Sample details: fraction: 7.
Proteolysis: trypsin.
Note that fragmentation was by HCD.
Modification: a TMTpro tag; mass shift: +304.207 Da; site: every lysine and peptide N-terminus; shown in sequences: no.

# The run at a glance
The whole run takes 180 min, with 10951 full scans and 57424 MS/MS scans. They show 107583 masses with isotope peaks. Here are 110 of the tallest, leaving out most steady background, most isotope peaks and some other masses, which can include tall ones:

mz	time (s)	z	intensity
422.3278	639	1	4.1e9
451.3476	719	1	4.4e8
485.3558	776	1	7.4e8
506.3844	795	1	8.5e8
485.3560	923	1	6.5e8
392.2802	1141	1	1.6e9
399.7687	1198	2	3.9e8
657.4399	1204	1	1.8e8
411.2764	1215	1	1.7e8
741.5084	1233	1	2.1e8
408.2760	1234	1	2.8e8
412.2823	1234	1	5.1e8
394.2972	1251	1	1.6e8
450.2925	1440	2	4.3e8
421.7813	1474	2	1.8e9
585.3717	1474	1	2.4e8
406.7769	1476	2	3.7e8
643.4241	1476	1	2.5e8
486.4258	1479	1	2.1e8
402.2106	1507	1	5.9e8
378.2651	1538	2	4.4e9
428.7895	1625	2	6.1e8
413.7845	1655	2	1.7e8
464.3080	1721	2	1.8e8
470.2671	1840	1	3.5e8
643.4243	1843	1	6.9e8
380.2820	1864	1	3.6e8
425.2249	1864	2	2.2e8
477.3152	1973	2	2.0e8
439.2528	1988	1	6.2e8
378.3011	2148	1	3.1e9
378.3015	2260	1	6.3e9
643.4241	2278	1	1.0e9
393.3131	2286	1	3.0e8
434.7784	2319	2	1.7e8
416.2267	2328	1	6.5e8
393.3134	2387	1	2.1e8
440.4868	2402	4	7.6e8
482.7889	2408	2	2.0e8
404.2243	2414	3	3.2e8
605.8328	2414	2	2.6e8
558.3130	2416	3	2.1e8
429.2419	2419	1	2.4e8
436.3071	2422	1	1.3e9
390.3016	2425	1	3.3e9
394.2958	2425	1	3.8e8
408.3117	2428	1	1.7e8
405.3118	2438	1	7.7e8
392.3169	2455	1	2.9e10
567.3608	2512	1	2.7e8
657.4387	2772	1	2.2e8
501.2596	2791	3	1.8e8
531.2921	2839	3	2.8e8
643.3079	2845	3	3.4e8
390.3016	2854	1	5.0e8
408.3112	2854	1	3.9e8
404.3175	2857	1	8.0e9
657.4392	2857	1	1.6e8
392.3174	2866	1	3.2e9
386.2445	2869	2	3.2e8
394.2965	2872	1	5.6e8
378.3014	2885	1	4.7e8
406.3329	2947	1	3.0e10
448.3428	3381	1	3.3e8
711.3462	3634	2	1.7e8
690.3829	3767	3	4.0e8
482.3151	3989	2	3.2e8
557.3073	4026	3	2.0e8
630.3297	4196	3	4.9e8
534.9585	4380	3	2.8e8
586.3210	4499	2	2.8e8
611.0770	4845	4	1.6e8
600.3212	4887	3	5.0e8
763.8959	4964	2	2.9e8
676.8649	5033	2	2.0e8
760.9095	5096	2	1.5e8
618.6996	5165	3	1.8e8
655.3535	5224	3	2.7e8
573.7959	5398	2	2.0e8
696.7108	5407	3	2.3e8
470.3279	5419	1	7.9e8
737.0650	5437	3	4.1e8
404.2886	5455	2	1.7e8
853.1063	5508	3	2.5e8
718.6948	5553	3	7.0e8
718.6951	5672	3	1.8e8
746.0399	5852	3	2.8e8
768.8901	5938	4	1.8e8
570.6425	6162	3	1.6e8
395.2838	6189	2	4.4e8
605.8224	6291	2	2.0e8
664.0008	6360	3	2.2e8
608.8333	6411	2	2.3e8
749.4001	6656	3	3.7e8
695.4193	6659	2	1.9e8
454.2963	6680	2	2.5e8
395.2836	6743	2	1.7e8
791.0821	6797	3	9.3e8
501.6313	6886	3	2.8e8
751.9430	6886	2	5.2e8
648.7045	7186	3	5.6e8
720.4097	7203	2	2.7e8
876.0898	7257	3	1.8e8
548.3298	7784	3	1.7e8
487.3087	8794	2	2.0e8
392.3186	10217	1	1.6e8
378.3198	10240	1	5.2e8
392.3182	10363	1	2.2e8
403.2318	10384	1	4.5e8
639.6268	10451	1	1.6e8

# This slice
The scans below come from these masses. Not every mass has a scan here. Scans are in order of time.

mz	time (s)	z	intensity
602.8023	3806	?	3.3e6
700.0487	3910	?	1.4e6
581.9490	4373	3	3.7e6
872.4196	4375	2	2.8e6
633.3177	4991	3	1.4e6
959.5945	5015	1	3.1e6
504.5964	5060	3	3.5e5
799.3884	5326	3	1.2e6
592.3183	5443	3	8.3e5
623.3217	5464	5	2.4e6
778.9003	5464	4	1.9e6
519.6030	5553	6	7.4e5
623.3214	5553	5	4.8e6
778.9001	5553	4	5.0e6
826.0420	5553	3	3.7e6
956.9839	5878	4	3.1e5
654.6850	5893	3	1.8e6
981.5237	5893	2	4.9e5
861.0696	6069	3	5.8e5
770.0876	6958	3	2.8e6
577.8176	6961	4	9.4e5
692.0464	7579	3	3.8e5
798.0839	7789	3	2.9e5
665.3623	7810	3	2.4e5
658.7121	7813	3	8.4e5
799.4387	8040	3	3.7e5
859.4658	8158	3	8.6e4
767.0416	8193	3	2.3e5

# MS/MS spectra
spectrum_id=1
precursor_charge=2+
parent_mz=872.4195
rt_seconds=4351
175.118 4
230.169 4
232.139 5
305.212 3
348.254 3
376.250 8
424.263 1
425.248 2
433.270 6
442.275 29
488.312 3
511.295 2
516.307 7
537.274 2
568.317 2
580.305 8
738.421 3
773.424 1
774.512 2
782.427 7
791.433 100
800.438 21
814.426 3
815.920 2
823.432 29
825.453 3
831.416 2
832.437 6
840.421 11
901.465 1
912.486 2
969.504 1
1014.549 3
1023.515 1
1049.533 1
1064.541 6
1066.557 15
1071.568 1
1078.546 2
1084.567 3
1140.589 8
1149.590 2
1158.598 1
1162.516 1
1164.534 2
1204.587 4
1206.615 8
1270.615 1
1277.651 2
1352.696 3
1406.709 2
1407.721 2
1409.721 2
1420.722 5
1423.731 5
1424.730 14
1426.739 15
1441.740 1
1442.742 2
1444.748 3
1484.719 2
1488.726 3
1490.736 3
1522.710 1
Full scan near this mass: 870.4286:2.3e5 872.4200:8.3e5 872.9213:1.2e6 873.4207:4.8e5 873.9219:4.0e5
What each peak is:
y1 175.12
y2 232.14
whole tag 305.21
a1 348.25
b1 376.25
y4-H2O 424.26
y4-NH3 425.25
b2 433.27
y4 442.28
y5-H3PO4 511.30
b3-CH4SO 516.31
y6-H3PO4 568.32
b3 580.31
y8-H3PO4 738.42
p-H3PO4²⁺ 823.43
y9-H3PO4 825.45
p-CH4SO²⁺ 840.42
b8-CH4SO 901.47
y10-H3PO4 912.49
y11-H3PO4 969.50
b9-CH4SO 1014.55
y12-H3PO4 1066.56
b10-CH4SO 1071.57
b9 1078.55
y12 1164.53
b11-H3PO4 1204.59
y14-H3PO4 1270.62
Assignment: AGM(+15.99)PGSSGLGS(+79.97)PLGR, 99%

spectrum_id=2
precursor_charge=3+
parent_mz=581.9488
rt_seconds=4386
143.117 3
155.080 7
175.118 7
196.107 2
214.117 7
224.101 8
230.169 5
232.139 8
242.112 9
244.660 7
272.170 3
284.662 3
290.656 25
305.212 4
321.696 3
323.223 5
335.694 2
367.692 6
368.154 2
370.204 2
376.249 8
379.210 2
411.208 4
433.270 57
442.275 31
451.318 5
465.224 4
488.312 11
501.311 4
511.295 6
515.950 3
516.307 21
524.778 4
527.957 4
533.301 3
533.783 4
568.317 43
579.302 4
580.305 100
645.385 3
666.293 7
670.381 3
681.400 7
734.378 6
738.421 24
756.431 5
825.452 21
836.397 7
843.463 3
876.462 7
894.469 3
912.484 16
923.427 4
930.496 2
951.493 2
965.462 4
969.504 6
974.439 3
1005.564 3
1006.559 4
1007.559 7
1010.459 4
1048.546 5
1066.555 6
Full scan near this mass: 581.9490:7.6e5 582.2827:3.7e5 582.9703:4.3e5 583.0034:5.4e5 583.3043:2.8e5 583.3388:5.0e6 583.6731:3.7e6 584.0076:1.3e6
Same neutral mass as scan 1, at another charge. Recurring here: that scan's b1, b2, b3, y1, y2 and y4.
What each peak is:
int. PG 155.08
y1 175.12
int. PGS-H2O 224.10
y2 232.14
int. PGS 242.11
y6-H3PO4²⁺ 284.66
whole tag 305.21
b1 376.25
b2 433.27
y4 442.28
y5-H3PO4 511.30
b3-CH4SO 516.31
y12-H3PO4²⁺ 533.78
y6-H3PO4 568.32
b3 580.31
y6 666.29
b5-CH4SO 670.38
y7-H3PO4 681.40
b5 734.38
y8-H3PO4 738.42
y9-H3PO4 825.45
y8 836.40
y10-H3PO4 912.48
y9 923.43
b8 965.46
y11-H3PO4 969.50
y10 1010.46
y12-H3PO4 1066.56
Assignment: AGM(+15.99)PGSSGLGS(+79.97)PLGR, 99%

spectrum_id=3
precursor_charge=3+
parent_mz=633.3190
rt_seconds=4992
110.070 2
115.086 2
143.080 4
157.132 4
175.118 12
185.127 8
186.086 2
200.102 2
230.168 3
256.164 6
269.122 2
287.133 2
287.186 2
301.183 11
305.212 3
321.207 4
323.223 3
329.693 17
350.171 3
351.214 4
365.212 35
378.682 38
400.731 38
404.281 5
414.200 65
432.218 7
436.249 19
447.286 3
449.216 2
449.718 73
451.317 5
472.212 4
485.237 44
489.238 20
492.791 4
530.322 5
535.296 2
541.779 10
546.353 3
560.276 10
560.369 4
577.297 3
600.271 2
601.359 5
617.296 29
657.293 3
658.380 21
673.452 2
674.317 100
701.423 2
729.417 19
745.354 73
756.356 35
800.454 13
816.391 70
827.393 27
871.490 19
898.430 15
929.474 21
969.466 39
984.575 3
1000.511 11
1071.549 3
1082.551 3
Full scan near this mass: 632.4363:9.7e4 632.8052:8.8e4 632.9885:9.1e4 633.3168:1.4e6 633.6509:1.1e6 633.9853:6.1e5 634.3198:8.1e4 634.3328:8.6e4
What each peak is:
int. AA-CO 115.09
int. AA 143.08
int. AL-CO 157.13
y1 175.12
int. AL 185.13
int. AGG 186.09
int. AGA 200.10
int. AAL 256.16
y2-NH3 287.13
whole tag 305.21
b1 404.28
y4 432.22
y5-NH3 472.21
y5 489.24
b3-H3PO4 530.32
y6 560.28
y7-NH3 600.27
b4-H3PO4 601.36
y7 617.30
y8-NH3 657.29
b5-H3PO4 658.38
y8 674.32
b6-H3PO4 729.42
y9 745.35
b5 756.36
b7-H3PO4 800.45
y10 816.39
b6 827.39
b8-H3PO4 871.49
b7 898.43
y11 929.47
b8 969.47
b9-H3PO4 984.58
y12 1000.51
y13 1071.55
b9 1082.55
Assignment: VGS(+79.97)AGAAALAAGGAGGAER, 95%

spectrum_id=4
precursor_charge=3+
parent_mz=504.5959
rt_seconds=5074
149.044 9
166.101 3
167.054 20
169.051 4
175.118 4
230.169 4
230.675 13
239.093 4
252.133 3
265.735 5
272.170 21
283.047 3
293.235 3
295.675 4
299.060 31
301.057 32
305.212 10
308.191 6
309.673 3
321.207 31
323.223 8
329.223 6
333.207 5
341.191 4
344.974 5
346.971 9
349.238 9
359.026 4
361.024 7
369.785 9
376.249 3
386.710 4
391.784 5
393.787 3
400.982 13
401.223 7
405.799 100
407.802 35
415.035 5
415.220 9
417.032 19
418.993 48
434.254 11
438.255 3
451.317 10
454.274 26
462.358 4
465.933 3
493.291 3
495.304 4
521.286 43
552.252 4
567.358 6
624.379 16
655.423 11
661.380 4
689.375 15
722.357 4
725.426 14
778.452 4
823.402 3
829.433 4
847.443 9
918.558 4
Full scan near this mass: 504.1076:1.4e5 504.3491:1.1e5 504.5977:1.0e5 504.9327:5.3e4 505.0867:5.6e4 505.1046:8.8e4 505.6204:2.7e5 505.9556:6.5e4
What each peak is:
y1 175.12
y2 272.17
whole tag 305.21
y3-H3PO4 341.19
b1 434.25
y4-H3PO4 454.27
a2 493.29
b2 521.29
y4 552.25
y5-H3PO4 567.36
y6-H3PO4 624.38
a4 661.38
b4 689.38
y6 722.36
y7-H3PO4 725.43
y7 823.40
b6-H2O 829.43
b6 847.44
Assignment: ESPATGILS(+79.97)PR, 99%

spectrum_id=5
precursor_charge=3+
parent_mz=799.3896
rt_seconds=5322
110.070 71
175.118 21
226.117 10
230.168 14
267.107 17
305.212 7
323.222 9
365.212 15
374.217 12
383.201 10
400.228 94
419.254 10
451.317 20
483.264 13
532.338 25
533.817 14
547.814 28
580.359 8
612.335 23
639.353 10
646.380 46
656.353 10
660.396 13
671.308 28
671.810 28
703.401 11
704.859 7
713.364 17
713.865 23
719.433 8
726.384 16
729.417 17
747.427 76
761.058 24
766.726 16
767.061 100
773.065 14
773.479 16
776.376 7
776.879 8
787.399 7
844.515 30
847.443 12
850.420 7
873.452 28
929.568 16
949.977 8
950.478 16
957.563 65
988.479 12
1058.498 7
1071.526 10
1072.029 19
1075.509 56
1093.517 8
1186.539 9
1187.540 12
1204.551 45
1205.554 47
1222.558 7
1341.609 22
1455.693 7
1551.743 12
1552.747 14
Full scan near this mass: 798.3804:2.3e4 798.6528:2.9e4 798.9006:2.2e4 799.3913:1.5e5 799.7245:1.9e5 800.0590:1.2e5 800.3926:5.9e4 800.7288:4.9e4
What each peak is:
imm. H 110.07
y1 175.12
int. PQ 226.12
int. HE 267.11
whole tag 305.21
y3-NH3 383.20
y3 400.23
b2 419.25
y4-H3PO4 483.26
b3 532.34
b8²⁺ 547.81
b9²⁺ 612.34
y6-H3PO4 639.35
b4 646.38
y12-H3PO4²⁺ 671.31
y12-H3PO4²⁺ iso1 671.81
b11²⁺ 713.36
b11²⁺ iso1 713.87
a5 719.43
y7-H3PO4 726.38
b5-H2O 729.42
b5 747.43
p-H3PO4³⁺ 766.73
y14-H3PO4²⁺ 776.38
y14-H3PO4²⁺ iso1 776.88
y8-H3PO4 873.45
a7 929.57
b16-H3PO4²⁺ 949.98
b16-H3PO4²⁺ iso1 950.48
b7 957.56
y9-H3PO4 988.48
y10-H3PO4 1075.51
y11-H3PO4 1204.55
y11-H3PO4 iso1 1205.55
y12-H3PO4 1341.61
y14-H3PO4 1551.74
y14-H3PO4 iso1 1552.75
Assignment: GGLNTPLHESDFSGVT(+79.97)PQR, 98%

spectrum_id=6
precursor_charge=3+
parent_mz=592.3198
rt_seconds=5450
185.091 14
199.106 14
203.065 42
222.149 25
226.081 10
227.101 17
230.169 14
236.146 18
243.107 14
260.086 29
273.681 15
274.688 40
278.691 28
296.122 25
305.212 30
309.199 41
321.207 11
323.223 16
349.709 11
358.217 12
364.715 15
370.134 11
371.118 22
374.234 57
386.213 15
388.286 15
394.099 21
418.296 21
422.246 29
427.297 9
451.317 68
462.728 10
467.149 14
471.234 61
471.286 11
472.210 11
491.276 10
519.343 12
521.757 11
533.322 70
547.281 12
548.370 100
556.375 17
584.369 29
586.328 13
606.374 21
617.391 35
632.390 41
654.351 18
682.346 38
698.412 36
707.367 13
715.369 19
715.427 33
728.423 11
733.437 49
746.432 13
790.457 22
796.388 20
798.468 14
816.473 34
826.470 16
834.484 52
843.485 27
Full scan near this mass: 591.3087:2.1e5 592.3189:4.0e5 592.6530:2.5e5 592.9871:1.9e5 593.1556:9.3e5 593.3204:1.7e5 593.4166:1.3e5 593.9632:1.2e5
What each peak is:
int. TP 199.11
int. PE 227.10
y2²⁺ 274.69
whole tag 305.21
y3-H3PO4²⁺ 309.20
int. PES(+79.97) 394.10
b1 418.30
y5-H3PO4²⁺ 422.25
y1 451.32
y5²⁺ 471.23
y6²⁺ 521.76
b2 533.32
y2 548.37
y3-H3PO4 617.39
b3 632.39
y3 715.37
b4-H2O 715.43
b4 733.44
y4-H3PO4 746.43
b5-H2O 816.47
b5 834.48
y5-H3PO4 843.49
Assignment: LDVTTPES(+79.97)PK, 99%

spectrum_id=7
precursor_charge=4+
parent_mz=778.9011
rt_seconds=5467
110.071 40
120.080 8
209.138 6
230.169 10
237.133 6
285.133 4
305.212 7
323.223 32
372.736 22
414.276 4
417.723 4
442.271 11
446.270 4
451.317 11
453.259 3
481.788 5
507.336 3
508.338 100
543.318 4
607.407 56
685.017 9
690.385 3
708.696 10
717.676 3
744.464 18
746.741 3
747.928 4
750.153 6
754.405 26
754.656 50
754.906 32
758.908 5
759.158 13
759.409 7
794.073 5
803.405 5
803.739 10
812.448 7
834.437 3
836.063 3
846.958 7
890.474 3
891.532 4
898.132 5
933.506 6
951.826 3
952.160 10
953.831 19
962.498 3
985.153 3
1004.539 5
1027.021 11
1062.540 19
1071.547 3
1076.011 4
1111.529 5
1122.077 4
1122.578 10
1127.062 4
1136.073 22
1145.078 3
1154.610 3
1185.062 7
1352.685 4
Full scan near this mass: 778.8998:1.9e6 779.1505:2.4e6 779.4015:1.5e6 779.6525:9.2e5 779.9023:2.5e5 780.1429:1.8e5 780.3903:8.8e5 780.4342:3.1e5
What each peak is:
imm. H 110.07
imm. F 120.08
whole tag 305.21
y4²⁺ 372.74
y5²⁺ 446.27
y1 451.32
y6²⁺ 481.79
y2 508.34
y3 607.41
y4 744.46
y5 891.53
Assignment: DLRHTFSGVASVESSSGEAFHVGK, 85%; or something else, 15%

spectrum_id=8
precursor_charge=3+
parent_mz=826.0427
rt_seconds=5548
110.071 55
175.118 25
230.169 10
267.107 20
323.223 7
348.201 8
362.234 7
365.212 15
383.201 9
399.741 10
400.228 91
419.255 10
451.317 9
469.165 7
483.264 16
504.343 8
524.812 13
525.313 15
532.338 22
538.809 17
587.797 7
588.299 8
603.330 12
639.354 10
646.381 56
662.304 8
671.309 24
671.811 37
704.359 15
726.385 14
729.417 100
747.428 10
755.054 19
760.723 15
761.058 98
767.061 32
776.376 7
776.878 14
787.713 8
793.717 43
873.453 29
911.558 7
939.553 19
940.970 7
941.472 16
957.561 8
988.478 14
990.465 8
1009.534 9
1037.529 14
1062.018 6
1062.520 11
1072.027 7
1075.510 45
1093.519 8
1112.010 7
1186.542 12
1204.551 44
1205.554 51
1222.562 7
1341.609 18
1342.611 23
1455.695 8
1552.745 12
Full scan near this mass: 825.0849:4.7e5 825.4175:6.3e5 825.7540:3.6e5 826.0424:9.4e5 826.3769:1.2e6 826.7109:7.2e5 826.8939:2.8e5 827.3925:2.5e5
Compared with scan 5, this peptide measures about 79.96 Da heavier. Recurring here: that scan's b2, b3, b4, y1 and y3. Moved by the same mass, divided by the ion's charge: that scan's b7 to 1037.53, b8²⁺ to 587.80.
What each peak is:
imm. H 110.07
y1 175.12
int. HE 267.11
int. PLH 348.20
b1 362.23
y3-NH3 383.20
y3 400.23
b2 419.26
int. HESD 469.17
y4-H3PO4 483.26
a3 504.34
b3 532.34
b8-H3PO4²⁺ 538.81
b8²⁺ 587.80
b8²⁺ iso1 588.30
b9-H3PO4²⁺ 603.33
y6-H3PO4 639.35
b4 646.38
y5-H2O 662.30
y12-H3PO4²⁺ 671.31
y12-H3PO4²⁺ iso1 671.81
b11-H3PO4²⁺ 704.36
y7-H3PO4 726.39
b5-H3PO4 729.42
y14-H3PO4²⁺ 776.38
y8-H3PO4 873.45
b7-H3PO4 939.55
y9-H3PO4 988.48
a7 1009.53
b7 1037.53
y10-H3PO4 1075.51
y11-H3PO4 1204.55
y11-H3PO4 iso1 1205.55
y12-H3PO4 1341.61
y12-H3PO4 iso1 1342.61
Assignment: GGLNT(+79.97)PLHESDFSGVT(+79.97)PQR, 98%

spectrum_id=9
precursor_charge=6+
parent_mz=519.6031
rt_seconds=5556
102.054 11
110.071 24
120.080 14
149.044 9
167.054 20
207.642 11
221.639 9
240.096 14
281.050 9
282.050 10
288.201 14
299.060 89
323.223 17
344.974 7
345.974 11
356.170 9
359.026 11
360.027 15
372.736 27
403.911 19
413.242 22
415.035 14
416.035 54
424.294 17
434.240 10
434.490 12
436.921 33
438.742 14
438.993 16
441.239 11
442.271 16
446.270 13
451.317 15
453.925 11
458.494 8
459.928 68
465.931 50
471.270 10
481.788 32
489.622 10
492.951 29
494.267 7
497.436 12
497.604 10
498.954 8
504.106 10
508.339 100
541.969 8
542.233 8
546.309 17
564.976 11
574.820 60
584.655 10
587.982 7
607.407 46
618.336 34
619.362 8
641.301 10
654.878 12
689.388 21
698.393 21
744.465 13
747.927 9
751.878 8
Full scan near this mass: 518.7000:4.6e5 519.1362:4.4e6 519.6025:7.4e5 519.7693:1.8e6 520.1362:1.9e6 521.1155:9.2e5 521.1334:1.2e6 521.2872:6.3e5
Same neutral mass as scan 7, at another charge. The peaks in common include that scan's y1, y2, y3, y4, y4²⁺, y5²⁺ and y6²⁺.
What each peak is:
imm. E 102.05
imm. H 110.07
imm. F 120.08
int. AFH 356.17
y4²⁺ 372.74
y5²⁺ 446.27
y1 451.32
y6²⁺ 481.79
y2 508.34
y7²⁺ 546.31
y8²⁺ 574.82
y3 607.41
y9²⁺ 618.34
y4 744.47
Assignment: DLRHTFSGVASVESSSGEAFHVGK, 85%; or something else, 15%

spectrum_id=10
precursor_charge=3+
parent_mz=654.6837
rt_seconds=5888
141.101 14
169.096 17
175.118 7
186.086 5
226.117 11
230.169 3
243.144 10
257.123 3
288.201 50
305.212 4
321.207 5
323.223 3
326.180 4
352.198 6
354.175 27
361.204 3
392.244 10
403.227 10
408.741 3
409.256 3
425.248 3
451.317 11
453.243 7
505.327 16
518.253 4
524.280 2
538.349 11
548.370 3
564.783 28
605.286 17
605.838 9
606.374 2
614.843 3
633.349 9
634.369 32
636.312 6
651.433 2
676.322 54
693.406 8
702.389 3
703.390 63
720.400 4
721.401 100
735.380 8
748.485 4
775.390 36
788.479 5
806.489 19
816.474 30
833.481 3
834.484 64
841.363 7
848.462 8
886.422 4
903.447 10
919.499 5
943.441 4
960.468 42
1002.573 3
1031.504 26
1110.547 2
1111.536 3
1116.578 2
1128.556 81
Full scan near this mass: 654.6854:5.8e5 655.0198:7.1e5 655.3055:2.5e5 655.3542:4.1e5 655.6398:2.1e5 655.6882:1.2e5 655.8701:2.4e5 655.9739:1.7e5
What each peak is:
int. PA-CO 141.10
int. PA 169.10
y1 175.12
int. GQ 186.09
int. PAG 226.12
int. AGQ 257.12
y2 288.20
whole tag 305.21
int. PAGQ 354.18
b1 392.24
y3 403.23
int. PAGQV 453.24
b2 505.33
y4 518.25
int. PAGQVA 524.28
y11²⁺ 564.78
y5 605.29
a3 606.37
b3 634.37
y6 676.32
a4 693.41
b4-H2O 703.39
b4 721.40
y7 775.39
a5 806.49
b5-H2O 816.47
b5 834.48
y8-NH3 886.42
y8 903.45
y9-NH3 943.44
y9 960.47
b7 1002.57
y10 1031.50
y11-H2O 1110.55
y11-NH3 1111.54
y11 1128.56
Assignment: SLESIPAGQVASDDLR, 99%

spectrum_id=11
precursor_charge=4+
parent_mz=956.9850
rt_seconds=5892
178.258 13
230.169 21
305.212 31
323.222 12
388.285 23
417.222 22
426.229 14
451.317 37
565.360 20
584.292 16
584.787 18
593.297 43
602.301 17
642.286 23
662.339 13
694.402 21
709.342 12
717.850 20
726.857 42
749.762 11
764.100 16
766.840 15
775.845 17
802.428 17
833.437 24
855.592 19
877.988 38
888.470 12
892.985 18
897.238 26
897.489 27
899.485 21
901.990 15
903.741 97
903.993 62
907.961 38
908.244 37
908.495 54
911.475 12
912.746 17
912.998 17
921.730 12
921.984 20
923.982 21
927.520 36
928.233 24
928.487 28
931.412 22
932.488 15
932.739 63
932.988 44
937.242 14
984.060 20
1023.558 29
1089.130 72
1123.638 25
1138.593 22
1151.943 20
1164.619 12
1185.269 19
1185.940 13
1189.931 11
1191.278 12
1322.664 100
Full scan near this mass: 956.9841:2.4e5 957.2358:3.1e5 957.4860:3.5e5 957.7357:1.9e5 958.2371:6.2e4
What each peak is:
whole tag 305.21
b5-H3PO4²⁺ 417.22
y1 451.32
y2 565.36
b8-H3PO4²⁺ 593.30
b8²⁺ 642.29
y3 694.40
b11-H3PO4²⁺ 775.85
b5-H3PO4 833.44
int. PLLVK 855.59
y10²⁺ 877.99
y11²⁺ 927.52
b5 931.41
p-H3PO4⁴⁺ 932.49
p-H3PO4⁴⁺ iso1 932.74
p-H3PO4⁴⁺ iso2 932.99
y12²⁺ 984.06
y6 1023.56
y14²⁺ 1089.13
y15-H3PO4²⁺ 1123.64
y7 1138.59
y9 1322.66
Assignment: RTS(+79.97)SDHTNPTS(+79.97)PLLVKPSDLSEENK, 40%; or RTSS(+79.97)DHTNPTS(+79.97)PLLVKPSDLSEENK, 35%; or RT(+79.97)SSDHTNPTS(+79.97)PLLVKPSDLSEENK, 20%
The doubt is over which residue is modified.

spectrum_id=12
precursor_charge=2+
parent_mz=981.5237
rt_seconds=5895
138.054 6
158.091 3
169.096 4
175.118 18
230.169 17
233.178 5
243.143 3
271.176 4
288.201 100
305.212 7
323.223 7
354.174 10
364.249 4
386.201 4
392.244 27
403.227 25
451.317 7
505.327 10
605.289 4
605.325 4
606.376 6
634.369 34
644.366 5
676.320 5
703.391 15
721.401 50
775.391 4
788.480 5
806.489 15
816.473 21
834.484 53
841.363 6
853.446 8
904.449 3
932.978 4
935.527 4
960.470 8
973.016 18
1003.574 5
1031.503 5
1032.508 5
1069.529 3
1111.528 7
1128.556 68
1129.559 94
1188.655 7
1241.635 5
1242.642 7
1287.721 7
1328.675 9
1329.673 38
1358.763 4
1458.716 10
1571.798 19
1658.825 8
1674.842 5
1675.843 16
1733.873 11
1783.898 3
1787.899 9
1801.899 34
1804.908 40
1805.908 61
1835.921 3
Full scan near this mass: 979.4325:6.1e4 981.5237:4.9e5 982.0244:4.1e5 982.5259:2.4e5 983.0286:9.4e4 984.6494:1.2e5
The same neutral mass as scan 10, in a different charge state and at about the same time. Shared peaks include that scan's y2, y3, y5, y6, y7, y9, y10 and y11.
What each peak is:
y1-NH3 158.09
int. PA 169.10
y1 175.12
y2-NH3 271.18
y2 288.20
whole tag 305.21
int. PAGQ 354.17
a1 364.25
y3-NH3 386.20
b1 392.24
y3 403.23
b2 505.33
y5 605.29
a3 606.38
b3 634.37
y6 676.32
b4-H2O 703.39
b4 721.40
y7 775.39
a5 806.49
b5-H2O 816.47
b5 834.48
y9 960.47
p-NH3²⁺ 973.02
y10 1031.50
y10 iso1 1032.51
y11-NH3 1111.53
y11 1128.56
y11 iso1 1129.56
y12 1241.64
y12 iso1 1242.64
y13 1328.68
b14 1674.84
Assignment: SLESIPAGQVASDDLR, 99%

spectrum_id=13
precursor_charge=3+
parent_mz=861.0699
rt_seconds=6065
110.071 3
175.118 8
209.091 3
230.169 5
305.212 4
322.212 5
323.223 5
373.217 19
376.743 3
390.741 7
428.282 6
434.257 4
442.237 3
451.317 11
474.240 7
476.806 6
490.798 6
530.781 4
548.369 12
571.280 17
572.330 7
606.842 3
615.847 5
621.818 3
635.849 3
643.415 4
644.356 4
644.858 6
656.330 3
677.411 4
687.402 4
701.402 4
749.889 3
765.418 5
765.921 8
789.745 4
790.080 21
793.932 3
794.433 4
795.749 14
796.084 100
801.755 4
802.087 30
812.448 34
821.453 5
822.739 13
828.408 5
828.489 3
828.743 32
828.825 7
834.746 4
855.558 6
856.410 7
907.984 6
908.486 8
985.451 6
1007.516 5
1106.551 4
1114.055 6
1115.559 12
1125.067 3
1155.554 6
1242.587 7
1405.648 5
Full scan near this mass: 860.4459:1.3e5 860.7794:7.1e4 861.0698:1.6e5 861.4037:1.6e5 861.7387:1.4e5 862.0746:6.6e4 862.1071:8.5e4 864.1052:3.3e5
What each peak is:
imm. H 110.07
y1 175.12
whole tag 305.21
b3-H3PO4²⁺ 322.21
y3 373.22
b4-H3PO4²⁺ 390.74
b5-H3PO4²⁺ 434.26
y4-H3PO4 442.24
b5-H2O²⁺ 474.24
b6-H3PO4²⁺ 490.80
b6-H2O²⁺ 530.78
y5-H3PO4 571.28
b7-H3PO4²⁺ 572.33
b8-H3PO4²⁺ 615.85
b3-H3PO4 643.42
b9-H3PO4²⁺ 644.36
b9-H3PO4²⁺ iso1 644.86
b8-NH3²⁺ 656.33
b10²⁺ 749.89
b11-H3PO4²⁺ 765.42
b11-H3PO4²⁺ iso1 765.92
b12-H3PO4²⁺ 793.93
b12-H3PO4²⁺ iso1 794.43
p-H3PO4³⁺ 828.41
y8-H3PO4 856.41
b14-H3PO4²⁺ 907.98
b14-H3PO4²⁺ iso1 908.49
y9-H3PO4 985.45
y11-H3PO4 1155.55
y12-H3PO4 1242.59
y13-H3PO4 1405.65
Assignment: RIS(+79.97)HSLYSGIEGLDES(+79.97)PTR, 95%

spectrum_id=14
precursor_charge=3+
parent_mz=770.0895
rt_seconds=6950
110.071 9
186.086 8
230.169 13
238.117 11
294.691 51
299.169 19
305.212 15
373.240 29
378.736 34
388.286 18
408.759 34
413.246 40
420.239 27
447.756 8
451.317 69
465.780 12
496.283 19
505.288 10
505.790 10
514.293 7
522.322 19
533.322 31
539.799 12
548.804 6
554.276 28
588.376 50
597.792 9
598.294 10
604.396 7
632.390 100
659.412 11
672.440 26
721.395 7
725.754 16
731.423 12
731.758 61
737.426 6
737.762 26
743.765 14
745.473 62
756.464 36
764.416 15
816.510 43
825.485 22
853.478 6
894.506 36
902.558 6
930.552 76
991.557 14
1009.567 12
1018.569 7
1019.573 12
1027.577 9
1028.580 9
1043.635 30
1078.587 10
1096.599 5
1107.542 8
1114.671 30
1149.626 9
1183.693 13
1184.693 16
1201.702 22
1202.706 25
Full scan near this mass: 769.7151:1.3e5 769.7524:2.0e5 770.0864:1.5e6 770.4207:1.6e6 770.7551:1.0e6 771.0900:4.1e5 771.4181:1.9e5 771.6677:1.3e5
What each peak is:
imm. H 110.07
int. AN 186.09
y2²⁺ 294.69
int. LAN 299.17
whole tag 305.21
y4²⁺ 378.74
y5-H3PO4²⁺ 413.25
b1 420.24
y1 451.32
y7-H3PO4²⁺ 505.29
y7-H3PO4²⁺ iso1 505.79
b2 533.32
y8-H3PO4²⁺ 548.80
y7²⁺ 554.28
y2 588.38
y8²⁺ 597.79
y8²⁺ iso1 598.29
a3 604.40
b3 632.39
y3 659.41
p-H3PO4³⁺ 737.43
b4 745.47
y4 756.46
p-NH3³⁺ 764.42
b5 816.51
y5-H3PO4 825.49
a6 902.56
b6 930.55
y7-H3PO4 1009.57
b7 1043.64
y8-H3PO4 1096.60
y7 1107.54
b8 1114.67
b9-H2O 1183.69
b9-H2O iso1 1184.69
b9 1201.70
b9 iso1 1202.71
Assignment: DLVLANLASPSS(+79.97)PAHK, 95%

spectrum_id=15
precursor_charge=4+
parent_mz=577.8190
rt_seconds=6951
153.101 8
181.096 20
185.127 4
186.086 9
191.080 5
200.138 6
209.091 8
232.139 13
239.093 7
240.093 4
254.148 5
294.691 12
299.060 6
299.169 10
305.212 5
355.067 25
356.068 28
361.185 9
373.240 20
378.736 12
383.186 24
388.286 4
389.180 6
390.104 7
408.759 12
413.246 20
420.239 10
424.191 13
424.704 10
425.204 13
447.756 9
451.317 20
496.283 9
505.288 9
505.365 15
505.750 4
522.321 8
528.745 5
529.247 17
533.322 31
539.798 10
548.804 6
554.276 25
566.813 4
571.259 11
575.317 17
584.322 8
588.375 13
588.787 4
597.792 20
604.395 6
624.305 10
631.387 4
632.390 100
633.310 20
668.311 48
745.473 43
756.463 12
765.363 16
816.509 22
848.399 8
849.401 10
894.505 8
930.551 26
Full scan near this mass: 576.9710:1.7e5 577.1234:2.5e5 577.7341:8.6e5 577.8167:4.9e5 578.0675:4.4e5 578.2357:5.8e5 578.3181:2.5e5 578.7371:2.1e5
What each peak is: -
Assignment: no reliable match

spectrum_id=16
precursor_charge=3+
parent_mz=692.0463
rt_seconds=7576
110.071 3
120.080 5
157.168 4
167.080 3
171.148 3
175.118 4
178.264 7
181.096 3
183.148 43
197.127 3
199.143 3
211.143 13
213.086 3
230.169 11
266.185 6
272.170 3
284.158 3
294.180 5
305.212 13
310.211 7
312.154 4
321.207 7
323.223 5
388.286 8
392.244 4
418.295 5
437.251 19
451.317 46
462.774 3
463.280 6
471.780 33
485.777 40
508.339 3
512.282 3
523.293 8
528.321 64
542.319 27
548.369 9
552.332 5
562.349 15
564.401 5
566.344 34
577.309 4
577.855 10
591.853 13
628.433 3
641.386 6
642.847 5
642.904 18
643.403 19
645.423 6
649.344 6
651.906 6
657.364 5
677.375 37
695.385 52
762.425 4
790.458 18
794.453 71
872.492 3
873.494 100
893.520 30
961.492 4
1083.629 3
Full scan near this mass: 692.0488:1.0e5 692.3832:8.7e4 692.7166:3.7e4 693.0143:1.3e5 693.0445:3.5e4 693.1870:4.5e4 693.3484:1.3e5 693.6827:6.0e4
What each peak is:
int. VV-CO 171.15
int. PI-CO 183.15
int. VV 199.14
int. PI 211.14
whole tag 305.21
int. PIV 310.21
b1 392.24
y1 451.32
b2 463.28
y7²⁺ 552.33
b3 562.35
y2 566.34
b4 677.38
y3 695.39
b5 790.46
y4 794.45
b6-H3PO4 873.49
y5 893.52
b8-H3PO4 1083.63
Assignment: SAVDLT(+79.97)PIVVEDK, 99%

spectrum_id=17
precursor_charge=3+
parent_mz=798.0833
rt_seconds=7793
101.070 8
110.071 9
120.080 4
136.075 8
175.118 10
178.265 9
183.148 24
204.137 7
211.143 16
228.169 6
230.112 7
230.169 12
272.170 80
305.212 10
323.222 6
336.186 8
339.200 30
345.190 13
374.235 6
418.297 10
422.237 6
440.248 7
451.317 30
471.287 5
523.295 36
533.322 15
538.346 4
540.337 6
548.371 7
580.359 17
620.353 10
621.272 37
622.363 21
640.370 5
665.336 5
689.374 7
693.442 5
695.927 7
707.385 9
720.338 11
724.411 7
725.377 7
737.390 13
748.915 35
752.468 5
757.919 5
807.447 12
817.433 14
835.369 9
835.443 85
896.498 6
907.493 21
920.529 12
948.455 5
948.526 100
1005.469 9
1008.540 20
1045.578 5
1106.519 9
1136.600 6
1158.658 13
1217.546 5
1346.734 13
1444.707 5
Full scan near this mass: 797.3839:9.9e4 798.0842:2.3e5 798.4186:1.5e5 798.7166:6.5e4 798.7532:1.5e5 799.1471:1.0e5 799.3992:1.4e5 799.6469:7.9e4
What each peak is:
imm. Q 101.07
y1 175.12
int. LP-CO 183.15
int. LP 211.14
int. QT 230.11
y2 272.17
whole tag 305.21
int. QLP 339.20
b1 418.30
int. PLQT 440.25
y5-H3PO4 523.30
b2 533.32
b3 620.35
y5 621.27
y6-H3PO4 622.36
b4-H2O 689.37
b4 707.39
y6 720.34
y7-H3PO4 737.39
a5 807.45
b5-H2O 817.43
y7 835.37
b5 835.44
y9-H3PO4 907.49
a6 920.53
y8 948.46
b6 948.53
y9 1005.47
y10-H3PO4 1008.54
b7 1045.58
y10 1106.52
y11-H3PO4 1136.60
b8 1158.66
y11-NH3 1217.55
y13-H3PO4 1346.73
y13 1444.71
Assignment: LDSSQLPLQTGLDVPAT(+79.97)PR, 99%

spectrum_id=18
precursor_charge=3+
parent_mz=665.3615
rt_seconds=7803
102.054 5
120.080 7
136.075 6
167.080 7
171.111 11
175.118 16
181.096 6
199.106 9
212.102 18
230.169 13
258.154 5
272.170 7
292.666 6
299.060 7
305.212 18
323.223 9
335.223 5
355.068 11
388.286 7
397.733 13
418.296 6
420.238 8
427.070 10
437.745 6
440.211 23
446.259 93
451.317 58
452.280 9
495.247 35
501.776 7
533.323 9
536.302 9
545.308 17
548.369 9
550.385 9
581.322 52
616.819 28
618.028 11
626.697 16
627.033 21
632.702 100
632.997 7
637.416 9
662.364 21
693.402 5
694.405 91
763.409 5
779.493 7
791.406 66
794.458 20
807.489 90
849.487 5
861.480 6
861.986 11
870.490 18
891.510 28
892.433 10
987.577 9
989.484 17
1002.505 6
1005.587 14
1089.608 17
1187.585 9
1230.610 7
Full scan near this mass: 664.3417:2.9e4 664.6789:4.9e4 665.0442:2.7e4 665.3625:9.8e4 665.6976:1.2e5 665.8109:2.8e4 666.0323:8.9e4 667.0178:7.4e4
What each peak is:
imm. E 102.05
imm. F 120.08
int. PT-CO 171.11
y1 175.12
int. PT-H2O 181.10
int. PT 199.11
y4²⁺ 258.15
y5-H3PO4²⁺ 292.67
whole tag 305.21
y7-H3PO4²⁺ 397.73
y8-H3PO4²⁺ 446.26
b1 452.28
y8²⁺ 495.25
y10-H3PO4²⁺ 545.31
b2 581.32
p-H3PO4³⁺ 632.70
b3 694.41
a4 779.49
y7-H3PO4 794.46
b4 807.49
y8-H3PO4 891.51
y7 892.43
b6-H2O 987.58
y8 989.48
b6 1005.59
y10-H3PO4 1089.61
y10 1187.59
Assignment: FELLPTPPLS(+79.97)PSRR, 65%; or FELLPTPPLSPS(+79.97)RR, 15%; or something else, 20%
The doubt is over which residue is modified.

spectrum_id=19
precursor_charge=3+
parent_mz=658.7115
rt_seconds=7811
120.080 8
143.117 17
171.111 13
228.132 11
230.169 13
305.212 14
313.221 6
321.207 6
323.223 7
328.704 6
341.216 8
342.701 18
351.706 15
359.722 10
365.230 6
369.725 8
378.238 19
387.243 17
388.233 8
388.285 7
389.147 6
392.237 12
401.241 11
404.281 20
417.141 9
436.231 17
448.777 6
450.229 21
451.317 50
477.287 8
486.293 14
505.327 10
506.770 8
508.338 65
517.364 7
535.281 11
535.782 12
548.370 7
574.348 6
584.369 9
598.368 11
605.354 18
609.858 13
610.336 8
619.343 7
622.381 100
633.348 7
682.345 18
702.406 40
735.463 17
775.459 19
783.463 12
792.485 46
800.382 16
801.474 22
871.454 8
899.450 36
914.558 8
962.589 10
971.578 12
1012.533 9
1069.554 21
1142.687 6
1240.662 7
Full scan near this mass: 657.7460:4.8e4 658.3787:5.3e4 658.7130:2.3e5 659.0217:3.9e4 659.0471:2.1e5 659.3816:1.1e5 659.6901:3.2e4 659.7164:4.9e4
What each peak is:
int. LG-CO 143.12
int. LG 171.11
int. QV 228.13
whole tag 305.21
int. QVL 341.22
y4-NH3²⁺ 359.72
y5-NH3²⁺ 388.23
b1 404.28
y1 451.32
b2 505.33
y2 508.34
b3-H3PO4 574.35
y3-NH3 605.35
y3 622.38
b4-H3PO4 702.41
y4 735.46
y5-NH3 775.46
y5 792.49
b4 800.38
b5-H3PO4 801.47
a5 871.45
b5 899.45
b6-H3PO4 914.56
y7 962.59
b7-H3PO4 971.58
b6 1012.53
b7 1069.55
Assignment: VTS(+79.97)QVLGLGINGK, 98%

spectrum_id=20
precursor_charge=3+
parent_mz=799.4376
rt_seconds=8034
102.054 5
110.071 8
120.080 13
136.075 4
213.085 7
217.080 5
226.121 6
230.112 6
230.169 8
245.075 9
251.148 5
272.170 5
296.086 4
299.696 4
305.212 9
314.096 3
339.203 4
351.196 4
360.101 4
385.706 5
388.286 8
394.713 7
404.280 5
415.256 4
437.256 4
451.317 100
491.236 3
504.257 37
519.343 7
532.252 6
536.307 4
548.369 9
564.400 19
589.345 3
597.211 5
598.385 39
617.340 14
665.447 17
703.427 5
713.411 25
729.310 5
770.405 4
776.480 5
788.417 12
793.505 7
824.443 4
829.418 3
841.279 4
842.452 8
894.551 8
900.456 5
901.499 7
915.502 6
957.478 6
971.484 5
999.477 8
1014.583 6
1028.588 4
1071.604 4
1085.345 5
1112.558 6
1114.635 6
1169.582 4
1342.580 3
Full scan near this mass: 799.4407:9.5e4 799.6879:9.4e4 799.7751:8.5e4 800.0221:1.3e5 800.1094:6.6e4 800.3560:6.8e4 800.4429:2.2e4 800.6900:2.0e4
What each peak is:
imm. Y 136.08
whole tag 305.21
b1 404.28
y1 451.32
y2 564.40
y3 665.45
y4-NH3 776.48
b5-H3PO4 788.42
y4 793.51
y5 894.55
b6-H3PO4 901.50
a6 971.48
b6 999.48
b7-H3PO4 1014.58
b8-H3PO4 1071.60
b7 1112.56
y7 1114.64
b8 1169.58
Assignment: VNNS(+79.97)SLIGLGYTQTLK, 90%; or VNNSS(+79.97)LIGLGYTQTLK, 10%
The doubt is over which residue is modified.

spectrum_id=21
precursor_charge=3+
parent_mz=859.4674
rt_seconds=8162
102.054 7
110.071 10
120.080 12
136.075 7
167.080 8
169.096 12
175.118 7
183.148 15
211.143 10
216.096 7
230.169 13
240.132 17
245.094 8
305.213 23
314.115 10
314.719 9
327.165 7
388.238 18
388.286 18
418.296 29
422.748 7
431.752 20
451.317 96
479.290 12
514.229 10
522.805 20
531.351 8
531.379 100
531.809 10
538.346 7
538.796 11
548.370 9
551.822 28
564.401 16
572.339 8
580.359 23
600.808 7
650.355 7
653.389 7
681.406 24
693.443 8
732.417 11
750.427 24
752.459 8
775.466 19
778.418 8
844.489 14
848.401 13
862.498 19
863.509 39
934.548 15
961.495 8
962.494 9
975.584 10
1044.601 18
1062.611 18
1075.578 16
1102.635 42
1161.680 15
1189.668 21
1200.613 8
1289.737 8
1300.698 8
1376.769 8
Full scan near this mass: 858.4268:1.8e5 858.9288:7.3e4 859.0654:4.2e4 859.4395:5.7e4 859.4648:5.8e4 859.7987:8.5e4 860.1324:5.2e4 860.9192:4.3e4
What each peak is:
imm. E 102.05
int. PA 169.10
int. LP-CO 183.15
int. LP 211.14
int. QS 216.10
int. PAA 240.13
int. PM(+15.99) 245.09
whole tag 305.21
int. SPAA 327.17
b1 418.30
y1 451.32
b2 531.38
y8-H3PO4²⁺ 551.82
y2 580.36
y8²⁺ 600.81
y3 681.41
y4-H3PO4 750.43
b4 775.47
b5-H2O 844.49
y4 848.40
b5 862.50
y5-H3PO4 863.51
y6-H3PO4 934.55
y5 961.50
y5 iso1 962.49
b6 975.58
b7-H2O 1044.60
b7 1062.61
y8-H3PO4 1102.64
b8 1161.68
y9-H3PO4 1189.67
y8 1200.61
b9 1289.74
b10 1376.77
Assignment: LLPM(+15.99)SLSVQSPAALS(+79.97)TEK, 98%

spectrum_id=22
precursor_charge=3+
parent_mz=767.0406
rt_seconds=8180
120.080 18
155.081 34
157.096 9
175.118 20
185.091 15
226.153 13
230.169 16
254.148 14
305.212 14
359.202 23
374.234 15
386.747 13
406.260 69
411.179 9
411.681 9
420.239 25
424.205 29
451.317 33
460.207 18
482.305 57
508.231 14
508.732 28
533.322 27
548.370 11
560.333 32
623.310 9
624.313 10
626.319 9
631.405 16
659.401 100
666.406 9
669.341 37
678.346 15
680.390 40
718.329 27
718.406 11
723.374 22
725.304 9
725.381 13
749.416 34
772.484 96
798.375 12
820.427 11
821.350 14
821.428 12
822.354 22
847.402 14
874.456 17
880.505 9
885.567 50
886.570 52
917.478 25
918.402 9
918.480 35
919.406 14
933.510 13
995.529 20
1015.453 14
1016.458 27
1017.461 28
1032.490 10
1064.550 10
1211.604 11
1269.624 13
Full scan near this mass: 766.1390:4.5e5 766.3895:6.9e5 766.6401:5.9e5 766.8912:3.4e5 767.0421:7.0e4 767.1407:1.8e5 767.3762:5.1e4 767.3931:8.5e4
What each peak is:
imm. F 120.08
y1 175.12
whole tag 305.21
b1 420.24
y7²⁺ 424.21
y4 482.31
b2 533.32
b3 680.39
b4-H2O 749.42
y7 847.40
b5 880.51
y9-H3PO4 933.51
b6 995.53
b7-H2O 1064.55
b8 1211.60
Assignment: DLFSLDSEGPSPTS(+79.97)PPLR, 95%

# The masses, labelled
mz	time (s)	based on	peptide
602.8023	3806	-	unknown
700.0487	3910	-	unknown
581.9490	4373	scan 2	AGM(+15.99)PGSSGLGS(+79.97)PLGR
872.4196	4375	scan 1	AGM(+15.99)PGSSGLGS(+79.97)PLGR
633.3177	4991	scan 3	VGS(+79.97)AGAAALAAGGAGGAER
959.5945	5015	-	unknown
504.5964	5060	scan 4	ESPATGILS(+79.97)PR
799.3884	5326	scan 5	GGLNTPLHESDFSGVT(+79.97)PQR
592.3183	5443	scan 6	LDVTTPES(+79.97)PK
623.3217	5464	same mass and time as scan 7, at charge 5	DLRHTFSGVASVESSSGEAFHVGK
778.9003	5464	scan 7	DLRHTFSGVASVESSSGEAFHVGK
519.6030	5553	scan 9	DLRHTFSGVASVESSSGEAFHVGK
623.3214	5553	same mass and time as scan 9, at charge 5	DLRHTFSGVASVESSSGEAFHVGK
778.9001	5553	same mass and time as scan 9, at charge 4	DLRHTFSGVASVESSSGEAFHVGK
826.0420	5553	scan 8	GGLNT(+79.97)PLHESDFSGVT(+79.97)PQR
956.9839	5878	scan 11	RTS(+79.97)SDHTNPTS(+79.97)PLLVKPSDLSEENK (site uncertain)
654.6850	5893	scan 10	SLESIPAGQVASDDLR
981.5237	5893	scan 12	SLESIPAGQVASDDLR
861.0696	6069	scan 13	RIS(+79.97)HSLYSGIEGLDES(+79.97)PTR
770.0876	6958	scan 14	DLVLANLASPSS(+79.97)PAHK
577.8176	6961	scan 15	unknown
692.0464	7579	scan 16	SAVDLT(+79.97)PIVVEDK
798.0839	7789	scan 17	LDSSQLPLQTGLDVPAT(+79.97)PR
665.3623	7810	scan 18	FELLPTPPLS(+79.97)PSRR (uncertain)
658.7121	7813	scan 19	VTS(+79.97)QVLGLGINGK
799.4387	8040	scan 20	VNNS(+79.97)SLIGLGYTQTLK (site uncertain)
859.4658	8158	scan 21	LLPM(+15.99)SLSVQSPAALS(+79.97)TEK
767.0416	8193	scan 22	DLFSLDSEGPSPTS(+79.97)PPLR